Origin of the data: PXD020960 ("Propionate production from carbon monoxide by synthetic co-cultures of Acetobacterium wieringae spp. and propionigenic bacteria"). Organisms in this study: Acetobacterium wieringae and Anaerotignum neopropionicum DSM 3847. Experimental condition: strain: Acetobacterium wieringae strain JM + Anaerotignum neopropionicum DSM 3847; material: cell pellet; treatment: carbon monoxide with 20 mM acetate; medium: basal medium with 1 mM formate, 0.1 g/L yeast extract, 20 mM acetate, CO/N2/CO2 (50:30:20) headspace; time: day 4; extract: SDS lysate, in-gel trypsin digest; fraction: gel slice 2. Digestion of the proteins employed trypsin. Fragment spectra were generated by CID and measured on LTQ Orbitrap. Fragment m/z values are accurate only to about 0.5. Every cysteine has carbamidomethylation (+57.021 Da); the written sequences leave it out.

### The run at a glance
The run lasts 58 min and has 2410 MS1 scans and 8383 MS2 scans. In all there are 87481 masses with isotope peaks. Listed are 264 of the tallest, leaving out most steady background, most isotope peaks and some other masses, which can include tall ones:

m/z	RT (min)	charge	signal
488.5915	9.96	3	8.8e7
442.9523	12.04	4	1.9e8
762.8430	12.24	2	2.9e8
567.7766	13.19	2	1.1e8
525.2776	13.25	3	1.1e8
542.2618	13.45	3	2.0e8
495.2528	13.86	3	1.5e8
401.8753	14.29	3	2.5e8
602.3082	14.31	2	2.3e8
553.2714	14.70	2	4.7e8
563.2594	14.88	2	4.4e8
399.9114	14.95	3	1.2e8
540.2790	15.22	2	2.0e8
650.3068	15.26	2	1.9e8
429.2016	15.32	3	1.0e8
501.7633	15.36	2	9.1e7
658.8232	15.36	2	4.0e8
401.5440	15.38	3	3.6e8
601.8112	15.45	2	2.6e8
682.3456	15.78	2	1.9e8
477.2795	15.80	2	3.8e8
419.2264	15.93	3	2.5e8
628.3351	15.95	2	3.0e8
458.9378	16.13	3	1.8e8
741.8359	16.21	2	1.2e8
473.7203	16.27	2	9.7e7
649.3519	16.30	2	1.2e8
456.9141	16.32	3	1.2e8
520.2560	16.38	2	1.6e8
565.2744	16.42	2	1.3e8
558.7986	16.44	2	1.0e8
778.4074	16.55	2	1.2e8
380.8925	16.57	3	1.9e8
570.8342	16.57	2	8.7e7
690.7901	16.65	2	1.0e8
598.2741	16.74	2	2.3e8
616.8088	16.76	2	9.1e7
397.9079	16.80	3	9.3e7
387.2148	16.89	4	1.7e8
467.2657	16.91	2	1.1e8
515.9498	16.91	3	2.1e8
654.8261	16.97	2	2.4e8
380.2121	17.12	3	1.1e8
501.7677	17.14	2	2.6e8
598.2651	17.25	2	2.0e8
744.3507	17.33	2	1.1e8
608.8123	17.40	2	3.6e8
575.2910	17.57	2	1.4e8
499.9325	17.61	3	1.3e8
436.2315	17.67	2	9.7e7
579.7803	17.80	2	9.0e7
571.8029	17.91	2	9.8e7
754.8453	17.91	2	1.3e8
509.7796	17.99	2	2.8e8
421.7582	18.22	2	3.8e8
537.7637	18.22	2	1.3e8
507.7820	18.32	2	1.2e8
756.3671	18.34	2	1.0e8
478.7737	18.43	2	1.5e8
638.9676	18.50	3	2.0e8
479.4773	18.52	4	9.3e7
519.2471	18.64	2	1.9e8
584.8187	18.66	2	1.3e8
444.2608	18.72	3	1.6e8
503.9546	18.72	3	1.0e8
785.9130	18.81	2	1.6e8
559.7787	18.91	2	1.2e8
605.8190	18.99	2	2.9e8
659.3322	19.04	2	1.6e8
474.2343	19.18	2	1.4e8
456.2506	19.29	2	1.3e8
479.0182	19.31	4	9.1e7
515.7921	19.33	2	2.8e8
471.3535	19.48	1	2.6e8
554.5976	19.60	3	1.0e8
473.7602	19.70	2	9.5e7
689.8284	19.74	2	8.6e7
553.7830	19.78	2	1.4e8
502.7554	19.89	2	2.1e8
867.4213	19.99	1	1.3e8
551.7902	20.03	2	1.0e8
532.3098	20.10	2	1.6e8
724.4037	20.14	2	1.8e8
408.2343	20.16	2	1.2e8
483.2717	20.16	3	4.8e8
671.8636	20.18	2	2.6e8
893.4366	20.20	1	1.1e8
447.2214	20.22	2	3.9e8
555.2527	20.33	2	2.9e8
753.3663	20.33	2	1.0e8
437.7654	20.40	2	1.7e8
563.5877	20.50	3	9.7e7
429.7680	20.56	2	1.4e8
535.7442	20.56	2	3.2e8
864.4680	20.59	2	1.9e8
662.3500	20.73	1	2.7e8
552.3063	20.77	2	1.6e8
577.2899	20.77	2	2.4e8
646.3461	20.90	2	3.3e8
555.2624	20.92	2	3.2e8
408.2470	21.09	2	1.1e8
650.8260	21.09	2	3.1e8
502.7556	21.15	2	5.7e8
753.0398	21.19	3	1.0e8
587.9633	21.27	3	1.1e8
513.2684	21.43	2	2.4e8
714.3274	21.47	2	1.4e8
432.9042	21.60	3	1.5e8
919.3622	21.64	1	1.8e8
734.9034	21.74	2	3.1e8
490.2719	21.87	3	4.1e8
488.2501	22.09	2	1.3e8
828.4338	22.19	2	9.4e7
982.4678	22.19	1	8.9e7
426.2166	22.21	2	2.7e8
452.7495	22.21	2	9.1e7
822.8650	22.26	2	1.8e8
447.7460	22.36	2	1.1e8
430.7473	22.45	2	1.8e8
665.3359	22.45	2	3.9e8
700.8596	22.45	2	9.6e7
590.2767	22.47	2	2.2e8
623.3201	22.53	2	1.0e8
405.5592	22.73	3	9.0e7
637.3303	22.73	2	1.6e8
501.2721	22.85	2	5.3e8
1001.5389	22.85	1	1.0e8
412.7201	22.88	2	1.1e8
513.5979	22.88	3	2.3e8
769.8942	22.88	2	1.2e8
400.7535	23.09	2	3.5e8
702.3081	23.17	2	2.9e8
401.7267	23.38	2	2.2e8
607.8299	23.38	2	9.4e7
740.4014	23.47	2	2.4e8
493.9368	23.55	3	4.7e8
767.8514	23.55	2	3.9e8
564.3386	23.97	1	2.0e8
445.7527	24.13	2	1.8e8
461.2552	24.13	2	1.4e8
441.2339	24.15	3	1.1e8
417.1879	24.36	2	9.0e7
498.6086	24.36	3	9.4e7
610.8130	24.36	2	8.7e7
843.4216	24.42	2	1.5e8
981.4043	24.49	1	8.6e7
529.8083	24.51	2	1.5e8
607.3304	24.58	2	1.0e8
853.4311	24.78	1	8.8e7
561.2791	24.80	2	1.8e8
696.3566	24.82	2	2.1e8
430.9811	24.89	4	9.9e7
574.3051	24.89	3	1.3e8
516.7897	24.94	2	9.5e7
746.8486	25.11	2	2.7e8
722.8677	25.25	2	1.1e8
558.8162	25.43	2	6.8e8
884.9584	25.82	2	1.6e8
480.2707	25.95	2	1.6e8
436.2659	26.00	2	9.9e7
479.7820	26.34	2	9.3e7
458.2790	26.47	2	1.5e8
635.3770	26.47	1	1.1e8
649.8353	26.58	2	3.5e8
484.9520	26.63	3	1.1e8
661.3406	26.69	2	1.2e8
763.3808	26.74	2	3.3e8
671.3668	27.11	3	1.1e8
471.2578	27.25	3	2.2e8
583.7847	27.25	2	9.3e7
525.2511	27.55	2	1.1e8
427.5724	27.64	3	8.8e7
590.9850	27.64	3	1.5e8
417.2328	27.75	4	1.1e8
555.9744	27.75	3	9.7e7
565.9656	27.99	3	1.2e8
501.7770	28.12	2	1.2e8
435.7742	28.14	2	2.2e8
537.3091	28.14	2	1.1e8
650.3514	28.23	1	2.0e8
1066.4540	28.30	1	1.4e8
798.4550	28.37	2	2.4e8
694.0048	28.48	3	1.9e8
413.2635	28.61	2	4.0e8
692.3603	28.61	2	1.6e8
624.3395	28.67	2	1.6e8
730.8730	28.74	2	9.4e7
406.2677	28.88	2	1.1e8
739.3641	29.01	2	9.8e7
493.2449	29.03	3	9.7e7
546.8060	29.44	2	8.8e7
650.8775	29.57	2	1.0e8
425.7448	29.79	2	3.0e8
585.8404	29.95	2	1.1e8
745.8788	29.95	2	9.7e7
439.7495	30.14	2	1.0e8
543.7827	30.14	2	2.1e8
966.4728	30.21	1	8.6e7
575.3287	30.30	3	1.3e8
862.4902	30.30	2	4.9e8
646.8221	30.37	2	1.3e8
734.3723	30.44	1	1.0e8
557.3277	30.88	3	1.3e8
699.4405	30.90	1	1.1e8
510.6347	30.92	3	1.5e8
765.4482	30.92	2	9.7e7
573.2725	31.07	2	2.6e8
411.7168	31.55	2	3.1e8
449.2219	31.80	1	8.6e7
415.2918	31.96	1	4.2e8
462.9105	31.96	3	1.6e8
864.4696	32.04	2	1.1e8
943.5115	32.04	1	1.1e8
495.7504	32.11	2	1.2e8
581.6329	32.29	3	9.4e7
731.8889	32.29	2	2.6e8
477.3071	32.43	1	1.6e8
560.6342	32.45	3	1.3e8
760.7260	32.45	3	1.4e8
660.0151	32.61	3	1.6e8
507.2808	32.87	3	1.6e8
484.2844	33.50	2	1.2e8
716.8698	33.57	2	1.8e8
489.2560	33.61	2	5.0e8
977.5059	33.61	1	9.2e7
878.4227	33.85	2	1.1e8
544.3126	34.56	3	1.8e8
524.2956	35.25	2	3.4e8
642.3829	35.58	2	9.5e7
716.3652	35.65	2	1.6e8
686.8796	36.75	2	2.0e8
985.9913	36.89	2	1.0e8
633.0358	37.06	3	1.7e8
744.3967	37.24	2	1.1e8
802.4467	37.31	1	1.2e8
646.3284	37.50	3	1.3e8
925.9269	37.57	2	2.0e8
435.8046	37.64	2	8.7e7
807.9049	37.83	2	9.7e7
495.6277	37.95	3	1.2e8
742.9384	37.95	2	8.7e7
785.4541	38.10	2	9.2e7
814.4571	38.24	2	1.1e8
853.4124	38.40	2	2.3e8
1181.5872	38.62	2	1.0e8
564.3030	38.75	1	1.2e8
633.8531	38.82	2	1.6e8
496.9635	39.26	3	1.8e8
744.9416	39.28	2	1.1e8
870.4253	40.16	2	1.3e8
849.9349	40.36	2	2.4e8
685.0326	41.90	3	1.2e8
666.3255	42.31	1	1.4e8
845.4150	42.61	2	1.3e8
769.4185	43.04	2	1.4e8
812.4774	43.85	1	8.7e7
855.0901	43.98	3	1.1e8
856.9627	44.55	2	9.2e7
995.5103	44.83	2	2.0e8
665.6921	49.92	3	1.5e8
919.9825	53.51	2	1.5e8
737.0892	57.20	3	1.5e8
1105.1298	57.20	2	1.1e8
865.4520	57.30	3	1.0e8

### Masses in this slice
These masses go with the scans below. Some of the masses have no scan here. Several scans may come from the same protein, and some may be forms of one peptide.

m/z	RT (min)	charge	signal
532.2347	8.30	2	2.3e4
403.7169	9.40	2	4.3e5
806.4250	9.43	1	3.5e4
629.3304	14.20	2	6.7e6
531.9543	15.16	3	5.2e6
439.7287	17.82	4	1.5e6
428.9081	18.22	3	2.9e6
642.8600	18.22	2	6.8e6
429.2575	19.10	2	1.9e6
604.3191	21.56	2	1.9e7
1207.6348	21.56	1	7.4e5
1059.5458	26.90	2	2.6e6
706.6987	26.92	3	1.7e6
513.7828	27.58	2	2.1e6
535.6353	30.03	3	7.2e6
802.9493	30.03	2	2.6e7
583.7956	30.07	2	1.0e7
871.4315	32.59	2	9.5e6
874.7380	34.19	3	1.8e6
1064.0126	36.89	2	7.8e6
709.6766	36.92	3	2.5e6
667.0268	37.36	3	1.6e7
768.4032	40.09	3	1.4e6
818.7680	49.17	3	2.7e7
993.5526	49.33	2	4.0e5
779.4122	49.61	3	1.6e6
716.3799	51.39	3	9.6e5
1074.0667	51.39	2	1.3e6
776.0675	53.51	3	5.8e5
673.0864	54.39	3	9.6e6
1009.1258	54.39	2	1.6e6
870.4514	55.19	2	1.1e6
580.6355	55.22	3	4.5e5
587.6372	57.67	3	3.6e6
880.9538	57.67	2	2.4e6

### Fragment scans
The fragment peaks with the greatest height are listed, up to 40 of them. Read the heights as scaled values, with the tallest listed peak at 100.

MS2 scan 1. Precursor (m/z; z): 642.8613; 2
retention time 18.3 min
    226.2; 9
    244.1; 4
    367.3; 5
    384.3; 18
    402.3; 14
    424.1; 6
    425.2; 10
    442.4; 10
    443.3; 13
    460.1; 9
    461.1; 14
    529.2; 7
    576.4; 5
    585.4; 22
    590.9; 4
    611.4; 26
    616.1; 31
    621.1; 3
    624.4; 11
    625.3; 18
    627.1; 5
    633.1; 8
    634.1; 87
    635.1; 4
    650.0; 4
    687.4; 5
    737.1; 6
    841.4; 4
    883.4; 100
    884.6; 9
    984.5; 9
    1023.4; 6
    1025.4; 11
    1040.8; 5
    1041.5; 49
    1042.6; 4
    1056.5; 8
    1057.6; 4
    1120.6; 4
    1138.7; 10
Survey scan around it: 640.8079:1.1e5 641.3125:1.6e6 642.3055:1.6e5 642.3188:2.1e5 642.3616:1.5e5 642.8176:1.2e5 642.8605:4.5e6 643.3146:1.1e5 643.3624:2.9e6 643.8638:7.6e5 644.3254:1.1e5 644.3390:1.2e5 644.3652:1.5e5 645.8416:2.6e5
Peak annotations: b2-H2O at 226.2, b2 at 244.1, b4-H2O at 384.3, b4 at 402.3, y8^2 at 442.4, y11-H2O^2 at 576.4, y11^2 at 585.4, prec-H2O^2 at 634.1, y6 at 687.4, b8 at 841.4, y8 at 883.4, y9 at 984.5, y10-H2O at 1023.4, b10 at 1025.4, y10 at 1041.5, y10 M+1 at 1042.6, b11-H2O at 1120.6, b11 at 1138.7
Possible peptides: {"DKGTPVNEALIK": 0.99}
From: Ldh family oxidoreductase (FXB42_14035, A0A5D0WJB7)

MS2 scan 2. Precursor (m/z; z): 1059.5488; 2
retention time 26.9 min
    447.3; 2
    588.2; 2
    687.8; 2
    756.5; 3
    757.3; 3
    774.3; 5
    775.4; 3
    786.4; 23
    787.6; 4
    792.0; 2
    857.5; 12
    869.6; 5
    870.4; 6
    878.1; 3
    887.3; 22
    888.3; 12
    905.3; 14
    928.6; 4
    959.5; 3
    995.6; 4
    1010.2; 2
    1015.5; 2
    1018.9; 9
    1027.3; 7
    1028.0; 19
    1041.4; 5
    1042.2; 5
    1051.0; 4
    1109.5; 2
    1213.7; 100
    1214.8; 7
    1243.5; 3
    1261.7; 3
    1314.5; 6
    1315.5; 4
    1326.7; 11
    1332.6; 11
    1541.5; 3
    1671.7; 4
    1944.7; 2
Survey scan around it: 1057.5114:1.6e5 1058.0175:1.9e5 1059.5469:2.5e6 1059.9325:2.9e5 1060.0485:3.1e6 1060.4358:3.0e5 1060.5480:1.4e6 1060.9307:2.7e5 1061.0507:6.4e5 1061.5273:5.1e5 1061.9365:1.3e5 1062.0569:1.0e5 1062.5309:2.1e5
Peak annotations: y4 at 447.3, b8-H2O at 774.3, y7 at 786.4, y7 M+1 at 787.6, y8 at 857.5, y18^2 at 878.1, b9-H2O at 887.3, b9 at 905.3, y9 at 928.6, y19^2 at 959.5, y10 at 1015.5, y12 at 1213.7, y12 M+1 at 1214.8, b13 at 1261.7, b14-H2O at 1314.5, b14-H2O M+1 at 1315.5, y13 at 1326.7, b14 at 1332.6, b17 at 1671.7
Possible peptides: {"TVYVNGSAIPTSAAPEITNGR": 0.99}
From: Copper amine oxidase-like N-terminal domain-containing protein (CLNEO_01590, A0A136WHZ4, Anaerotignum neopropionicum)

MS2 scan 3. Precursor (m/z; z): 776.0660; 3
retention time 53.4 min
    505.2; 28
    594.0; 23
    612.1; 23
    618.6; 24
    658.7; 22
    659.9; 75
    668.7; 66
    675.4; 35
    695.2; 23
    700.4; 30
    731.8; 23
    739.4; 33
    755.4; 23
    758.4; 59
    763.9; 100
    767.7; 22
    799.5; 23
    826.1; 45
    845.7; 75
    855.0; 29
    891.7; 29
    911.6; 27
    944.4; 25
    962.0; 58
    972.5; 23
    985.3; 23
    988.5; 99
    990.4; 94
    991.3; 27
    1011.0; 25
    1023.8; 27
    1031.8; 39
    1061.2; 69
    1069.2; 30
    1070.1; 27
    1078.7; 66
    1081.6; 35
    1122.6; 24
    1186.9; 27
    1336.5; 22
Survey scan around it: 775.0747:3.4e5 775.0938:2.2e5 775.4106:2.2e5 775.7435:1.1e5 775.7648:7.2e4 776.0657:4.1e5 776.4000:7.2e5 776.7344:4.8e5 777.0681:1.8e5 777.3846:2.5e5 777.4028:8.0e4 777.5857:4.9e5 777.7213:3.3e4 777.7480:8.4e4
Peak annotations: y5 at 505.2, y12-H2O^2 at 594.0, b11^2 at 612.1, b12-H2O^2 at 659.9, b12^2 at 668.7, y7 at 675.4, b7 at 700.4, y14-H2O^2 at 755.4, b8 at 799.5, b15^2 at 826.1, b16^2 at 855.0, y9 at 891.7, b17^2 at 911.6, b9-H2O at 944.4, b18^2 at 962.0, y10-H2O at 972.5, y18^2 at 985.3, b19-H2O^2 at 988.5, y10 at 990.4, y10 M+1 at 991.3, y20^2 at 1078.7, b21-H2O^2 at 1081.6, b10 at 1122.6, b12 at 1336.5
Possible peptides: {"AVSVDDLVYCTIVDTGITASVK": 0.99}
From: Copper amine oxidase-like N-terminal domain-containing protein (CLNEO_01590, A0A136WHZ4, Anaerotignum neopropionicum)

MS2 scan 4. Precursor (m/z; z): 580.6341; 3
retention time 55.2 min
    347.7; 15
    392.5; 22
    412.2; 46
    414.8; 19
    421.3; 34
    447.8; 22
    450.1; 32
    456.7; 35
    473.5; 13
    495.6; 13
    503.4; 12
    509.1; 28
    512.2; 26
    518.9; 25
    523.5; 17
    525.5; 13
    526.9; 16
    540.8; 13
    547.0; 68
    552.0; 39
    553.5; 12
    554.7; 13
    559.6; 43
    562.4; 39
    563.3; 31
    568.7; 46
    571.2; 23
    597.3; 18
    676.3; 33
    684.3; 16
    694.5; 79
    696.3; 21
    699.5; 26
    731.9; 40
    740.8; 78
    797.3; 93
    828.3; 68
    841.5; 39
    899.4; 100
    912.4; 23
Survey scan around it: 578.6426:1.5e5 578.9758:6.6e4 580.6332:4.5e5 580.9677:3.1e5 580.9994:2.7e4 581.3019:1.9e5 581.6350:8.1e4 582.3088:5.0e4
Peak annotations: y6^2 at 347.7, b7^2 at 414.8, y7^2 at 421.3, b8^2 at 450.1, y8^2 at 456.7, b10^2 at 597.3, y6 at 694.5, b12-H2O^2 at 696.3, b6 at 699.5, b13-H2O^2 at 731.9, b13^2 at 740.8, b14^2 at 797.3, b7 at 828.3, y7 at 841.5, b8 at 899.4, y8 at 912.4
Possible peptides: {"IPFDILEAFM[+15.9949]TDALK": 0.90}
From: Ldh family oxidoreductase (FXB42_14035, A0A5D0WJB7)

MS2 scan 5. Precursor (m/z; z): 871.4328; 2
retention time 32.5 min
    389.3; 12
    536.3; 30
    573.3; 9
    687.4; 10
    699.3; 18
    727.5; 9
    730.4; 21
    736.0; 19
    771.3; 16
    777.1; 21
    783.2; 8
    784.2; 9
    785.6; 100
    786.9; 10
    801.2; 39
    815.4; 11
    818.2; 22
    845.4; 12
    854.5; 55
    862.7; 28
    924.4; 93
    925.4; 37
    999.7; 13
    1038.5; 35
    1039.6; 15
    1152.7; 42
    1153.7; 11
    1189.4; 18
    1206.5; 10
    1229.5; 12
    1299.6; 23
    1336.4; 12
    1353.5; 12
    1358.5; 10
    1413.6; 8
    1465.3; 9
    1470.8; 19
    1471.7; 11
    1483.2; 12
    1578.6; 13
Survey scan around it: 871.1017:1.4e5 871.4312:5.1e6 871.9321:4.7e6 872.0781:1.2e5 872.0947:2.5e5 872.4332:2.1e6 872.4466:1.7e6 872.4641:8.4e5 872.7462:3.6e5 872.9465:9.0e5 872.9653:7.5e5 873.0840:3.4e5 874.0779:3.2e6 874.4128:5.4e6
Peak annotations: y3 at 389.3, y4 at 536.3, b6-NH3 at 573.3, b7-NH3 at 687.4, y5 at 699.3, y12^2 at 736.0, y13^2 at 785.6, b8 at 818.2, prec-H2O^2 at 862.7, y7 at 924.4, y7 M+1 at 925.4, y8 at 1038.5, y8 M+1 at 1039.6, y9 at 1152.7, y9 M+1 at 1153.7, b11-NH3 at 1189.4, b11 at 1206.5, y10 at 1299.6, b12 at 1353.5, y11 at 1413.6, y12 at 1470.8, y12 M+1 at 1471.7, b14-NH3 at 1578.6
Possible peptides: {"TAVGNFNNPQYFELK": 0.99}
From: Copper amine oxidase-like N-terminal domain-containing protein (CLNEO_01590, A0A136WHZ4, Anaerotignum neopropionicum)

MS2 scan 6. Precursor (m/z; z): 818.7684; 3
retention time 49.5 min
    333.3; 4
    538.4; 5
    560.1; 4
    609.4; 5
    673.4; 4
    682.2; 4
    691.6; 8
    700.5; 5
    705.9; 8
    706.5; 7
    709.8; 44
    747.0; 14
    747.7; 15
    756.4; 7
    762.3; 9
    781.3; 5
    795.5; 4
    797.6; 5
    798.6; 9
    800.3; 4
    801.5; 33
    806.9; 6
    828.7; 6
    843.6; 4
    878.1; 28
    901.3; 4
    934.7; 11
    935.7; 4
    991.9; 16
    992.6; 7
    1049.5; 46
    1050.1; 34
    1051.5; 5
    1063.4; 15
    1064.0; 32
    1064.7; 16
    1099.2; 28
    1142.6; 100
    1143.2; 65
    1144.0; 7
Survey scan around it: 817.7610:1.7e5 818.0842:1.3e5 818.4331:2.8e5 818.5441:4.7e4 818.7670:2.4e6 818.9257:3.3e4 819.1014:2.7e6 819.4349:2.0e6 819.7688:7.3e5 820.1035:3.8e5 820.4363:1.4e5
Against scan 3, this peptide measures about 128.11 Da heavier. Shared peaks include scan 3's b7. Shifted by that mass, divided by the ion's charge: that scan's y18^2 to 1049.5 (y19^2 here), y20^2 to 1142.6 (y21^2 here).
Peak annotations: y11^2 at 560.1, b7 at 700.5, y14^2 at 747.0, y21^3 at 762.3, y15^2 at 828.7, y16^2 at 878.1, y17^2 at 934.7, y18^2 at 991.9, y19^2 at 1049.5, y20^2 at 1099.2, y21^2 at 1142.6
Possible peptides: {"AVSVDDLVYCTIVDTGITASVKK": 0.90}
From: Copper amine oxidase-like N-terminal domain-containing protein (CLNEO_01590, A0A136WHZ4, Anaerotignum neopropionicum)

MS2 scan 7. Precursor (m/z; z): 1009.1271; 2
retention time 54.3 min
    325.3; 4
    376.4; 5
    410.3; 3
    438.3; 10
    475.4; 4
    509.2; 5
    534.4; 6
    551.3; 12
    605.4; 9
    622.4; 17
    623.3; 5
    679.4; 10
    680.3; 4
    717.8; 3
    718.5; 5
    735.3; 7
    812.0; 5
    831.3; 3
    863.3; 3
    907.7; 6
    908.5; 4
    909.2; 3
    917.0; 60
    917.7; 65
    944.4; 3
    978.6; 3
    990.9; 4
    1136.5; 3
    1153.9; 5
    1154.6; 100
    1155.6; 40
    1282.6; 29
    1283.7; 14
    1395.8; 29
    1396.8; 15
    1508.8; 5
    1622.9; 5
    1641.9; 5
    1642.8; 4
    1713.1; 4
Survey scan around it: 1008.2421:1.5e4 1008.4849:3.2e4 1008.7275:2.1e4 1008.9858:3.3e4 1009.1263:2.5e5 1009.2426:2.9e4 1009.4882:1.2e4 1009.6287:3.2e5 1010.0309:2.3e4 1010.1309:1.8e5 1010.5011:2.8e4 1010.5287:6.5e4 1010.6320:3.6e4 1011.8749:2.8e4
Peak annotations: b5 at 509.2, b6-NH3 at 605.4, b6 at 622.4, b6 M+1 at 623.3, b7-NH3 at 718.5, b7 at 735.3, y15^2 at 812.0, y8 at 831.3, y17^2 at 917.0, y9 at 944.4, y11-H2O at 1136.5, y11 at 1154.6, y11 M+1 at 1155.6, y12 at 1282.6, y13 at 1395.8, y13 M+1 at 1396.8, y14 at 1508.8, y15 at 1622.9, b15 at 1641.9, b15 M+1 at 1642.8, b16 at 1713.1
Possible peptides: {"AIPINILKPILNEIVATGK": 0.99}
From: PDZ domain-containing protein (hhoB, A0A1F2PLH3)

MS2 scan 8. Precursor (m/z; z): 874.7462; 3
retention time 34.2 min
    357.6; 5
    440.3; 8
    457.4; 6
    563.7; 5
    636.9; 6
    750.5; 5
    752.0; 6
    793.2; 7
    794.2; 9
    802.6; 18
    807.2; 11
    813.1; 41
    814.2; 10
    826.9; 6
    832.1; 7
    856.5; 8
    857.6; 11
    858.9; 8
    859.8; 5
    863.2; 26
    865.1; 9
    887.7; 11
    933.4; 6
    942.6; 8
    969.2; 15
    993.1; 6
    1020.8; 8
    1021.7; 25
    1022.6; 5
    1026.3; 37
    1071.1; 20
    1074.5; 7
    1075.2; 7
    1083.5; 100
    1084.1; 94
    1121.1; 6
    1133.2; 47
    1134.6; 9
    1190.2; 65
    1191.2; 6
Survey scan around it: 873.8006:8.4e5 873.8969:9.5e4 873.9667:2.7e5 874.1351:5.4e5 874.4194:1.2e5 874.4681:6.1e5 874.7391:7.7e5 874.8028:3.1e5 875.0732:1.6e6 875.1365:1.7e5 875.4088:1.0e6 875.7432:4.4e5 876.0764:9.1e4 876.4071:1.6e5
Peak annotations: b5-NH3 at 440.3, b5 at 457.4, y11^2 at 636.9, y13^2 at 752.0, y21^3 or y14-NH3^2 at 794.2, y14^2 at 802.6, y22^3 at 826.9, y15^2 at 858.9, y16^2 at 887.7, y8 at 933.4, y17^2 at 969.2, y18^2 at 1026.3, y19-H2O^2 at 1074.5, y19^2 at 1083.5, y20^2 at 1133.2, y21^2 at 1190.2
Possible peptides: {"SGVNVDNYGLTDDSDHWSLEVTAK": 0.90}
From: Copper amine oxidase-like N-terminal domain-containing protein (CLNEO_01590, A0A136WHZ4, Anaerotignum neopropionicum)

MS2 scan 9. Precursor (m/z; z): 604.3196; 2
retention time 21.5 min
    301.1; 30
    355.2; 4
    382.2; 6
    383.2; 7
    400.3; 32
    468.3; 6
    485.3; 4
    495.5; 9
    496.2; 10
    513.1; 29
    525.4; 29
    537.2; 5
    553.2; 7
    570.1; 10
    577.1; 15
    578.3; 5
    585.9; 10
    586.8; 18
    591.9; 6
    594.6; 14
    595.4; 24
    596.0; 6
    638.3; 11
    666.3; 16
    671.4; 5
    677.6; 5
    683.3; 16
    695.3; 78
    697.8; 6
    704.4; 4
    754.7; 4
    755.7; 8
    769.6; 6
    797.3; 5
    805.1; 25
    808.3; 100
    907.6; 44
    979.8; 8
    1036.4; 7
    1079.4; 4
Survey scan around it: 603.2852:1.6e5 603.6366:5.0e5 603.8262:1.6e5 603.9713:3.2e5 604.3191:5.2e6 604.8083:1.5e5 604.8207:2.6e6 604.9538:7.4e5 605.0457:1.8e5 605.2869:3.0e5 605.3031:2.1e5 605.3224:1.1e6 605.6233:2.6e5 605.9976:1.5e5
Peak annotations: b3 at 301.1, b4-H2O at 382.2, b4-NH3 at 383.2, b4 at 400.3, b5-NH3 at 496.2, b5 at 513.1, y4 at 525.4, b6-NH3 at 553.2, b6 at 570.1, prec-H2O^2 at 595.4, y5 at 638.3, b7-NH3 at 666.3, b7 at 683.3, y6 at 695.3, b8 at 797.3, y7 at 808.3, y8 at 907.6, y9 at 1036.4
Possible peptides: {"NGEVIGINTYK": 0.99}
From: PDZ domain-containing protein (hhoB, A0A1F2PLH3)

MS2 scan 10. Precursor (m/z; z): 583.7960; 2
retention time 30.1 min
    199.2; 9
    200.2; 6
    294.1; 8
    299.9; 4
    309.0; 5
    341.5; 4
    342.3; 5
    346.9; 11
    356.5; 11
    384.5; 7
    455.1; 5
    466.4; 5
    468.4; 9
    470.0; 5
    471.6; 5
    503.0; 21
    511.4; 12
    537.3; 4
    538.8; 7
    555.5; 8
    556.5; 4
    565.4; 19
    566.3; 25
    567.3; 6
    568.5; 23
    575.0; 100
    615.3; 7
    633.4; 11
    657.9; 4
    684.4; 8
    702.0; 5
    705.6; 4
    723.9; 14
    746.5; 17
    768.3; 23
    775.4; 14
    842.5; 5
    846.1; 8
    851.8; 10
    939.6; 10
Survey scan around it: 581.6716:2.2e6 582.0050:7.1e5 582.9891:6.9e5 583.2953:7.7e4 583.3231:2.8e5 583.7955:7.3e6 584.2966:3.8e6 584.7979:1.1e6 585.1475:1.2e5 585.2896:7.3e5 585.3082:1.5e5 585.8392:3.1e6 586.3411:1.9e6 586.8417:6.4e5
Peak annotations: no assignments
Possible peptides: unassigned

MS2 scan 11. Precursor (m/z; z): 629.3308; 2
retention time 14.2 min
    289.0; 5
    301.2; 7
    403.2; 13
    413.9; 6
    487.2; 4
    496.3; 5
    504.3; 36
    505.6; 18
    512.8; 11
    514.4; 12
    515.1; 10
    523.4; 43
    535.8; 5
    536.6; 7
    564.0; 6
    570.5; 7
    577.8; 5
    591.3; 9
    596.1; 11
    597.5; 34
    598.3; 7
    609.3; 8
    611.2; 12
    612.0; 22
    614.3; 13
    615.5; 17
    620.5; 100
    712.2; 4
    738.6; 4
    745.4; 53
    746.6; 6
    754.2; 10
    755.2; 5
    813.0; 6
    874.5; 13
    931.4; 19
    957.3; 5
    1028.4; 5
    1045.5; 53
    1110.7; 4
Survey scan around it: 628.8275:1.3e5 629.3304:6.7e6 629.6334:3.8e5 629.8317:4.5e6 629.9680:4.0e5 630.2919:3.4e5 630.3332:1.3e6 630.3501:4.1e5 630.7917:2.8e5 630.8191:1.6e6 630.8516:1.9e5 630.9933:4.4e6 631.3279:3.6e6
Peak annotations: y3 at 289.0, y4 at 403.2, y5-NH3 at 487.2, b5-NH3 at 496.3, y5 at 504.3, y10-H2O^2 at 514.4, y10^2 at 523.4, b6-NH3 at 609.3, y6-H2O at 614.3, prec-H2O^2 at 620.5, y7 at 745.4, b7 at 754.2, b7 M+1 at 755.2, y8 at 874.5, y9 at 931.4, y10-NH3 at 1028.4, y10 at 1045.5
Possible peptides: {"LVNGELQTNGGR": 0.99}
From: Phosphoribosylamine--glycine ligase (purD, A0ABY6HIW1)

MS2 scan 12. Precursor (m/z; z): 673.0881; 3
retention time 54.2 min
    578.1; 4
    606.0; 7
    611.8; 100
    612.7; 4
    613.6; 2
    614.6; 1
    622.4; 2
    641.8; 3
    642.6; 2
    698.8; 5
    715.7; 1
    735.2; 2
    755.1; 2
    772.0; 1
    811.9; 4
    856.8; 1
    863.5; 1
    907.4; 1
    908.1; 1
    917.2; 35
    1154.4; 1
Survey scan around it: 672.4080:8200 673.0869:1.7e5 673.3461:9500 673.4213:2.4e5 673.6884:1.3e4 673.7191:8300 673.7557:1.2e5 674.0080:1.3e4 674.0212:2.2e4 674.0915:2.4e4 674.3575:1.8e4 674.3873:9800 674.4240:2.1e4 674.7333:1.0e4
Same neutral mass as scan 7, in a different charge state and at about the same time. The peaks in common include that scan's b6, y15^2 and y17^2.
Peak annotations: y11^2 at 578.1, y17^3 at 611.8, b6 at 622.4, y13^2 at 698.8, y14^2 at 755.1, y15^2 at 811.9, y17^2 at 917.2
Possible peptides: {"AIPINILKPILNEIVATGK": 0.99}
From: PDZ domain-containing protein (hhoB, A0A1F2PLH3)

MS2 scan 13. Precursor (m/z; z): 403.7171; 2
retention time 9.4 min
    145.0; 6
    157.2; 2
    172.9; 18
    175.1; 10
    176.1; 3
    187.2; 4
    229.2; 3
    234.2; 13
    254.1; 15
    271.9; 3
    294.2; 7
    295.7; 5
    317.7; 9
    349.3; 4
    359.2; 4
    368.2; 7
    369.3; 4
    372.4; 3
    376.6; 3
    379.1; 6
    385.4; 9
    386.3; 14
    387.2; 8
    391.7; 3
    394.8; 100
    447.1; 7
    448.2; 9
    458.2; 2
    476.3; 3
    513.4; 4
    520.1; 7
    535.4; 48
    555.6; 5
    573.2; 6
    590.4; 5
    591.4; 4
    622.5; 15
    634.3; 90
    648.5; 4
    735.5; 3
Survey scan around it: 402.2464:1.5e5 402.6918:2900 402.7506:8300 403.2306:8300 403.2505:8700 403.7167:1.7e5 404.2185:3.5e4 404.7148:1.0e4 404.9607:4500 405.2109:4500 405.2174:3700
Peak annotations: a2 at 145.0, b2 at 172.9, y2 at 234.2, b3-H2O at 254.1, y6^2 at 317.7, y3 at 349.3, b4 at 359.2, prec-H2O^2 at 394.8, y4 at 448.2, b5 at 458.2, y5 at 535.4, b6 at 573.2, y6 at 634.3, y7 at 735.5
Possible peptides: {"ATVSVDSK": 0.99}
From: Copper amine oxidase-like N-terminal domain-containing protein (CLNEO_01590, A0A136WHZ4, Anaerotignum neopropionicum)

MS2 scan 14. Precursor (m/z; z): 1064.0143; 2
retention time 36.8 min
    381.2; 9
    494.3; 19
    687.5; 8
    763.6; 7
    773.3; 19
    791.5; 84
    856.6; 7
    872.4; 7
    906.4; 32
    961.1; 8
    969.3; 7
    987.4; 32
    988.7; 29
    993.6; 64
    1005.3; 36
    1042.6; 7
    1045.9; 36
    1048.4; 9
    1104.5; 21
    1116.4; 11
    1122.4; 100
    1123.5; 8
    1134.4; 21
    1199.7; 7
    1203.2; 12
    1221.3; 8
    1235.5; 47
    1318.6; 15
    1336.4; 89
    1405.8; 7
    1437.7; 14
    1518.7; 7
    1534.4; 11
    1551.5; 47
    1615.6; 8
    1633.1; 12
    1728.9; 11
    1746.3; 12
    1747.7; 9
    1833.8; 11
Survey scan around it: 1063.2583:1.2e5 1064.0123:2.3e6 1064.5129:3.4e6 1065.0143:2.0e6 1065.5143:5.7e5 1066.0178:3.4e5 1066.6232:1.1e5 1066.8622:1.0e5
Peak annotations: y3 at 381.2, y4 at 494.3, b7-H2O at 773.3, y7 or b7 at 791.5, y8 at 906.4, b9-H2O at 987.4, y9 at 993.6, b9 at 1005.3, y10-H2O at 1104.5, b10-H2O at 1116.4, y10 at 1122.4, y10 M+1 at 1123.5, b10 at 1134.4, b11 at 1221.3, y11 at 1235.5, b12-H2O or y12-H2O at 1318.6, b12 or y12 at 1336.4, y13 at 1437.7, y14 at 1551.5, b15-H2O at 1615.6, y16-H2O at 1747.7, b17 at 1833.8
Possible peptides: {"VFDDVNTTLESDPAELSFK": 0.99}
From: Copper amine oxidase-like N-terminal domain-containing protein (CLNEO_01590, A0A136WHZ4, Anaerotignum neopropionicum)

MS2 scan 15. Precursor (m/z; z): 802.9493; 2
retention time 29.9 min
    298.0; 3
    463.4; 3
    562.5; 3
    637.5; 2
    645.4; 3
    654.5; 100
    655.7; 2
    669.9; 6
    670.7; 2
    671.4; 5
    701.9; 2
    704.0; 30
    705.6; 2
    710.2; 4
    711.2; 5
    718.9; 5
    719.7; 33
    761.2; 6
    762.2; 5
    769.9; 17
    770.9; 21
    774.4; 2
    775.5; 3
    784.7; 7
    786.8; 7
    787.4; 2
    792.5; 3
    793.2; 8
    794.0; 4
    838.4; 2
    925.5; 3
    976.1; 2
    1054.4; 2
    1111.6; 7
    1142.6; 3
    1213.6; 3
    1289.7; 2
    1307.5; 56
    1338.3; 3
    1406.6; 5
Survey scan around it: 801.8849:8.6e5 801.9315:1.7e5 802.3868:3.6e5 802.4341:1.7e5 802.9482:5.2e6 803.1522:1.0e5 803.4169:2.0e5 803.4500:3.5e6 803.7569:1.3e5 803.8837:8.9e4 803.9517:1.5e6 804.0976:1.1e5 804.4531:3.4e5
Peak annotations: b3 at 298.0, y6 at 562.5, y13-H2O^2 at 645.4, y13^2 at 654.5, y14^2 at 704.0, y8 at 838.4, y9 at 925.5, y10 at 1054.4, y11 at 1111.6, b11 at 1142.6, b12 at 1213.6, y13-H2O at 1289.7, y13 at 1307.5, y14 at 1406.6
Possible peptides: {"VVVPVGESYLVAGSTK": 0.99}
From: Copper amine oxidase-like N-terminal domain-containing protein (CLNEO_01590, A0A136WHZ4, Anaerotignum neopropionicum)

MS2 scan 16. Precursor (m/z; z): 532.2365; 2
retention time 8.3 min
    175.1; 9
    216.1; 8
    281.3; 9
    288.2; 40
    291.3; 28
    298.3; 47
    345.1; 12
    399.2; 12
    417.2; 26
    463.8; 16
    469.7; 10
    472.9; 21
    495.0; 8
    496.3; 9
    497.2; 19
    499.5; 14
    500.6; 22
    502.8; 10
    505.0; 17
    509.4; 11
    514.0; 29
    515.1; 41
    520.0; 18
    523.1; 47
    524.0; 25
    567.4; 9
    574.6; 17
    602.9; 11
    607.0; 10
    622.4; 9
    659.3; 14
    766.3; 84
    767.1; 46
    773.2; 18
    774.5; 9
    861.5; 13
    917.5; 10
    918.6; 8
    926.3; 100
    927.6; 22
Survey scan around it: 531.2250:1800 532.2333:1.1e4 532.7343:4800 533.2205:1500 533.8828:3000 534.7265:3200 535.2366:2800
Peak annotations: y2-H2O at 216.1, y3 at 291.3, b2 at 298.3, y8^2 at 463.8, b4 at 497.2, prec-H2O^2 at 523.1, y5 at 567.4, y7 at 766.3, b6 at 773.2, y8 at 926.3
Possible peptides: {"HCAQFEGSK": 0.99}
From: Phosphoribosylamine--glycine ligase (purD, A0ABY6HIW1)

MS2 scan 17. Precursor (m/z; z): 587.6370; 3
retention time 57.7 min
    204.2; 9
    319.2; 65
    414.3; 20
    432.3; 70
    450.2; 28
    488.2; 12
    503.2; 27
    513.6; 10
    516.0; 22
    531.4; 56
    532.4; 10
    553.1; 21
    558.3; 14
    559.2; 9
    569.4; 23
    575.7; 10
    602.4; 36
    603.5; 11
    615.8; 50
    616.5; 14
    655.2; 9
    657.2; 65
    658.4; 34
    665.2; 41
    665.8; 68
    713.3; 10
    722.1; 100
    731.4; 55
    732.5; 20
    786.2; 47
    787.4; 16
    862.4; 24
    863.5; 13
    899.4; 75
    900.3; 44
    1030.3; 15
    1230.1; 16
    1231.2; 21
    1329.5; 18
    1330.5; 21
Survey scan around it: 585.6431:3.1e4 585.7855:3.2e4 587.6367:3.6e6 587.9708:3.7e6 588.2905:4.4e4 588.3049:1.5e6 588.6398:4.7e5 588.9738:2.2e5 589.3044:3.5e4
Peak annotations: y2 at 204.2, y3 at 319.2, y4-H2O at 414.3, y4 at 432.3, b8^2 at 450.2, y9^2 at 488.2, b9^2 at 516.0, y5 at 531.4, y5 M+1 at 532.4, y10^2 at 553.1, b5 at 558.3, y6 or y11^2 at 602.4, b11^2 at 615.8, b6 at 657.2, b6 M+1 at 658.4, b12^2 at 665.8, b13^2 at 722.1, y7 at 731.4, y7 M+1 at 732.5, b7 at 786.2, b7 M+1 at 787.4, y8 at 862.4, y8 M+1 at 863.5, b8 at 899.4, b8 M+1 at 900.3, b9 at 1030.3, b12 at 1329.5
Possible peptides: {"LESDLVEIMEAVIDGK": 0.99}
From: Phosphoribosylamine--glycine ligase (purD, A0ABY6HIW1)

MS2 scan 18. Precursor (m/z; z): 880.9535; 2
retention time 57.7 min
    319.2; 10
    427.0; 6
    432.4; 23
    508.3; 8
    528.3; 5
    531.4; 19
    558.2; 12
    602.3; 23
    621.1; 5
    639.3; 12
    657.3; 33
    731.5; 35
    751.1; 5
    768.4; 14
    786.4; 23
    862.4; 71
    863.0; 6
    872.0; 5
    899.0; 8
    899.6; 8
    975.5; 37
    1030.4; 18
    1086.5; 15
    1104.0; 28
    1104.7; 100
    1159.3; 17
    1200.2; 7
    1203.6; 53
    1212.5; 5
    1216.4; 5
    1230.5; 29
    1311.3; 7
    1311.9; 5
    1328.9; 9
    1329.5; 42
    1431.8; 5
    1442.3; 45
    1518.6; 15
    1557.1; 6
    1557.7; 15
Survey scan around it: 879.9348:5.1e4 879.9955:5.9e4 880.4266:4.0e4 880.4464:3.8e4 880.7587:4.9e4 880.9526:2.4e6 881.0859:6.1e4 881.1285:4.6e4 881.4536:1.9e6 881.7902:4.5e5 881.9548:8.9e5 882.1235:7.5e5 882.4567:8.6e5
Same neutral mass as scan 17, in a different charge state and at about the same time. Shared peaks include that scan's b8, b9, b12, y3, y4, y5, y7 and y8.
Peak annotations: y3 at 319.2, b4-H2O at 427.0, y4 at 432.4, y5 at 531.4, b5 at 558.2, y6 at 602.3, b6-H2O at 639.3, b6 at 657.3, y7 at 731.5, y14-H2O^2 at 751.1, b7-H2O at 768.4, b7 at 786.4, y8 at 862.4, prec-H2O^2 at 872.0, b8 at 899.6, y9 at 975.5, b9 at 1030.4, y10-H2O at 1086.5, y10 at 1104.7, b10 at 1159.3, y11 at 1203.6, b11-H2O at 1212.5, b11 at 1230.5, b12 at 1329.5, y13 at 1431.8, y14 at 1518.6, b14 at 1557.7
Possible peptides: {"LESDLVEIMEAVIDGK": 0.99}
From: Phosphoribosylamine--glycine ligase (purD, A0ABY6HIW1)

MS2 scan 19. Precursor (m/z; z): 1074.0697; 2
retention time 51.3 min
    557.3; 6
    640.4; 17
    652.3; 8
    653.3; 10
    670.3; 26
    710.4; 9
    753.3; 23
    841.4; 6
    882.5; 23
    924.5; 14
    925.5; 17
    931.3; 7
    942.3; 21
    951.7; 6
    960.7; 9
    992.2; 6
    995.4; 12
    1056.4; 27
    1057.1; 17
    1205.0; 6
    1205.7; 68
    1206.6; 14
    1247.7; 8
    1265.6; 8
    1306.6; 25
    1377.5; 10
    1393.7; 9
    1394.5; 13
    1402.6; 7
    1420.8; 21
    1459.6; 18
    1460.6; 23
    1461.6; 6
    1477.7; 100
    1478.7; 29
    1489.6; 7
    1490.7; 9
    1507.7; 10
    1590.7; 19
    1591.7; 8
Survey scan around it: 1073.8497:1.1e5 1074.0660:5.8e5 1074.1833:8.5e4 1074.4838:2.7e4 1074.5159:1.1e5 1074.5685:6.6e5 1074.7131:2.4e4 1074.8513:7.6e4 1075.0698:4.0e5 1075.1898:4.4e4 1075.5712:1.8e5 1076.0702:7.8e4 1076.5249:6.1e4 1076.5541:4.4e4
Peak annotations: b5 at 557.3, y5 at 640.4, b6-H2O at 652.3, b6-NH3 at 653.3, b6 at 670.3, b7-NH3 at 710.4, y6 at 753.3, b8 at 841.4, y7 at 882.5, b9-H2O at 924.5, b9-NH3 at 925.5, b9 at 942.3, y17-H2O^2 at 951.7, y17^2 at 960.7, y8 at 995.4, y10 at 1205.7, y10 M+1 at 1206.6, b12-H2O at 1247.7, b12 at 1265.6, y11 at 1306.6, b13 at 1394.5, y12-H2O at 1402.6, y12 at 1420.8, y13-H2O at 1459.6, y13-NH3 at 1460.6, y13-NH3 M+1 at 1461.6, y13 at 1477.7, y13 M+1 at 1478.7, b14-H2O at 1489.6, b14-NH3 at 1490.7, b14 at 1507.7, y14 at 1590.7, y14 M+1 at 1591.7
Possible peptides: {"NLTDLIGNTPLLELSNYEK": 0.99}
From: cysteine synthase (cysK_3, A0A1F2PEK8)

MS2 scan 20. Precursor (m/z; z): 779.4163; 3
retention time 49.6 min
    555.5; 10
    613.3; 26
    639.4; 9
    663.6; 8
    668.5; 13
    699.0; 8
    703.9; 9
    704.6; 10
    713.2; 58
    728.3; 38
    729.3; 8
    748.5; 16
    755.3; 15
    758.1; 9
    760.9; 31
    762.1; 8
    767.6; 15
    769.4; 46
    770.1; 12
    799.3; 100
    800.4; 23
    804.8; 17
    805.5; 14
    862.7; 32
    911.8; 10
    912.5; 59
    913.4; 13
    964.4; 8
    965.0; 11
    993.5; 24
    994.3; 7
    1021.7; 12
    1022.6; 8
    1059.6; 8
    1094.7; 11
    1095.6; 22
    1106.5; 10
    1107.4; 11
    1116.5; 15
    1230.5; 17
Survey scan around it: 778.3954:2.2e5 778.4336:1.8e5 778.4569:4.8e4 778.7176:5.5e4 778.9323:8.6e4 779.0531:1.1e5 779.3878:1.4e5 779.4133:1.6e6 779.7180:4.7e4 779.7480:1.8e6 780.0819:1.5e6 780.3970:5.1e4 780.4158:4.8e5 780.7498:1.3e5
Peak annotations: b5 at 555.5, y5 at 613.3, b12^2 at 639.4, y12-H2O^2 at 663.6, b6 at 668.5, b13^2 at 713.2, y6 at 728.3, y6 M+1 at 729.3, b14-H2O^2 or b14-NH3^2 at 760.9, b14^2 at 769.4, y7 at 799.3, y7 M+1 at 800.4, b16^2 at 862.7, y8 at 912.5, y8 M+1 at 913.4, b18^2 at 965.0, b9 at 993.5, b9 M+1 at 994.3, y9 at 1059.6, b20^2 at 1095.6, y10 at 1116.5, y11 at 1230.5
Possible peptides: {"IKAEILDPIINGFIADGM[+15.9949]DFK": 0.99}
From: Phosphoribosylamine--glycine ligase (purD, A0ABY6HIW1)

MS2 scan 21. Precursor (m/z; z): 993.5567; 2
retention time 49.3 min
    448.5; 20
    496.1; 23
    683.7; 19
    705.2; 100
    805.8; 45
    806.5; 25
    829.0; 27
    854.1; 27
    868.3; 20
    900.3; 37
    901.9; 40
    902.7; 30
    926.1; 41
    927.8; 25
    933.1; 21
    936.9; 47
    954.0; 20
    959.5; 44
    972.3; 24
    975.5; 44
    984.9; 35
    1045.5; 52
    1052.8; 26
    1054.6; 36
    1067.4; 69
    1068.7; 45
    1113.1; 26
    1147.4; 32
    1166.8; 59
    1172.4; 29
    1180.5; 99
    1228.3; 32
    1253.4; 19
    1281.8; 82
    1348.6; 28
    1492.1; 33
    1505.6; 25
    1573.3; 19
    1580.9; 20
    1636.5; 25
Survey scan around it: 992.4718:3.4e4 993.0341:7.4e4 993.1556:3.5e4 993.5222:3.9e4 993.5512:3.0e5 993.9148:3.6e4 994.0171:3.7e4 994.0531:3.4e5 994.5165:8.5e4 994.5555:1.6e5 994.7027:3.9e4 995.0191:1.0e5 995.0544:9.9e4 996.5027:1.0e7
Peak annotations: no assignments
Possible peptides: no reliable match

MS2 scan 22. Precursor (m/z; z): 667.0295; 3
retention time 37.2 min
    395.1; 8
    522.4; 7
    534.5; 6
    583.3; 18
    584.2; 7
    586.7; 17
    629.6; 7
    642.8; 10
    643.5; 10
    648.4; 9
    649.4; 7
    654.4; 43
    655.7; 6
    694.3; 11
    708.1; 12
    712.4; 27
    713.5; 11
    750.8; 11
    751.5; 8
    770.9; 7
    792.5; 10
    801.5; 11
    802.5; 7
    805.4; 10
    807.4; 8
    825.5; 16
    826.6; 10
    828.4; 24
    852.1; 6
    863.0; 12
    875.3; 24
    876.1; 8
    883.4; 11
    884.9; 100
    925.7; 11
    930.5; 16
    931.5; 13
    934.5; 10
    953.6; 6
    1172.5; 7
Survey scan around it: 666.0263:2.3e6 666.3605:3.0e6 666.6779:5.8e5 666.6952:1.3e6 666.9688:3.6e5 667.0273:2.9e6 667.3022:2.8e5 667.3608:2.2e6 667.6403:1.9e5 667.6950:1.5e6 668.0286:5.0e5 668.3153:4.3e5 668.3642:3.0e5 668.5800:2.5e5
Peak annotations: y3 at 395.1, b9^2 at 522.4, y5 at 583.3, y5 M+1 at 584.2, b10^2 at 586.7, b11^2 at 642.8, y6-H2O at 694.3, y6 at 712.4, b13^2 at 750.8, y13^2 at 770.9, b14-H2O^2 at 792.5, b14^2 at 801.5, y7-H2O at 807.4, y7 at 825.5, y7 M+1 at 826.6, y14^2 at 828.4, b15^2 at 875.3, b16^2 at 925.7, b8 at 930.5, y8 at 953.6
Possible peptides: {"LVKDDLFVIQLESTM[+15.9949]TK with an M+3 precursor": 0.98}
From: Copper amine oxidase-like N-terminal domain-containing protein (CLNEO_01590, A0A136WHZ4, Anaerotignum neopropionicum)

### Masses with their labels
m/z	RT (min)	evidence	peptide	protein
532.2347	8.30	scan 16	HCAQFEGSK	purD
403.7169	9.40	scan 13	ATVSVDSK	Copper amine oxidase-like N-terminal domain-containing protein (A0A136WHZ4)
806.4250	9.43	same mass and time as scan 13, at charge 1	ATVSVDSK	Copper amine oxidase-like N-terminal domain-containing protein (A0A136WHZ4)
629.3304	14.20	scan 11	LVNGELQTNGGR	purD
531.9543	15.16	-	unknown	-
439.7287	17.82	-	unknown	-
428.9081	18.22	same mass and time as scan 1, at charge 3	DKGTPVNEALIK	Ldh family oxidoreductase (A0A5D0WJB7)
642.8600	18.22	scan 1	DKGTPVNEALIK	Ldh family oxidoreductase (A0A5D0WJB7)
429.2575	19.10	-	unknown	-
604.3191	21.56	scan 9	NGEVIGINTYK	hhoB
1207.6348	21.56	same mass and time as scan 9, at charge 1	NGEVIGINTYK	hhoB
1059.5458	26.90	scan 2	TVYVNGSAIPTSAAPEITNGR	Copper amine oxidase-like N-terminal domain-containing protein (A0A136WHZ4)
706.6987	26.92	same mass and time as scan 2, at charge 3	TVYVNGSAIPTSAAPEITNGR	Copper amine oxidase-like N-terminal domain-containing protein (A0A136WHZ4)
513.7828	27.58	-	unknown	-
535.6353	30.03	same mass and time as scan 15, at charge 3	VVVPVGESYLVAGSTK	Copper amine oxidase-like N-terminal domain-containing protein (A0A136WHZ4)
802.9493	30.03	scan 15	VVVPVGESYLVAGSTK	Copper amine oxidase-like N-terminal domain-containing protein (A0A136WHZ4)
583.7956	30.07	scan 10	unknown	-
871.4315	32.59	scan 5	TAVGNFNNPQYFELK	Copper amine oxidase-like N-terminal domain-containing protein (A0A136WHZ4)
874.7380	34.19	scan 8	SGVNVDNYGLTDDSDHWSLEVTAK	Copper amine oxidase-like N-terminal domain-containing protein (A0A136WHZ4)
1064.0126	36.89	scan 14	VFDDVNTTLESDPAELSFK	Copper amine oxidase-like N-terminal domain-containing protein (A0A136WHZ4)
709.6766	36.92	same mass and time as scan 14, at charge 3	VFDDVNTTLESDPAELSFK	Copper amine oxidase-like N-terminal domain-containing protein (A0A136WHZ4)
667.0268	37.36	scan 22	LVKDDLFVIQLESTM[+15.9949]TK with an M+3 precursor	Copper amine oxidase-like N-terminal domain-containing protein (A0A136WHZ4)
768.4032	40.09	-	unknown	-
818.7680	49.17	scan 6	AVSVDDLVYCTIVDTGITASVKK	Copper amine oxidase-like N-terminal domain-containing protein (A0A136WHZ4)
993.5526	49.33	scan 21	unknown	-
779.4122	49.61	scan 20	IKAEILDPIINGFIADGM[+15.9949]DFK	purD
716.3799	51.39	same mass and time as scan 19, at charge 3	NLTDLIGNTPLLELSNYEK	cysteine synthase (A0A1F2PEK8)
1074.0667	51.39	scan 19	NLTDLIGNTPLLELSNYEK	cysteine synthase (A0A1F2PEK8)
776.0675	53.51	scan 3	AVSVDDLVYCTIVDTGITASVK	Copper amine oxidase-like N-terminal domain-containing protein (A0A136WHZ4)
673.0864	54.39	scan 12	AIPINILKPILNEIVATGK	hhoB
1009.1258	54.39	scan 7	AIPINILKPILNEIVATGK	hhoB
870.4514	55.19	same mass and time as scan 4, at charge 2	IPFDILEAFM[+15.9949]TDALK	Ldh family oxidoreductase (A0A5D0WJB7)
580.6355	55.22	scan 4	IPFDILEAFM[+15.9949]TDALK	Ldh family oxidoreductase (A0A5D0WJB7)
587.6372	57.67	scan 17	LESDLVEIMEAVIDGK	purD
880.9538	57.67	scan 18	LESDLVEIMEAVIDGK	purD

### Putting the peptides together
- Scans 1 and 4: 2 peptides of Ldh family oxidoreductase (FXB42_14035, A0A5D0WJB7). These scans cover residues 9-23 and 341-352 of its 372 residues.
- Scans 2, 3, 5, 6, 8, 13, 14, 15 and 22: 9 peptides of Copper amine oxidase-like N-terminal domain-containing protein (CLNEO_01590, A0A136WHZ4, Anaerotignum neopropionicum). These scans cover residues 165-181, 188-218, 239-253, 361-384, 452-470, 679-694 and 753-773 of its 802 residues.
- Scans 7, 9 and 12: 2 peptides of PDZ domain-containing protein (hhoB, A0A1F2PLH3). These scans cover residues 228-238 and 248-266 of its 367 residues.
- Scans 11, 16, 17, 18 and 20: 4 peptides of Phosphoribosylamine--glycine ligase (purD, A0ABY6HIW1). These scans cover residues 95-103, 246-266, 301-316 and 367-378 of its 418 residues.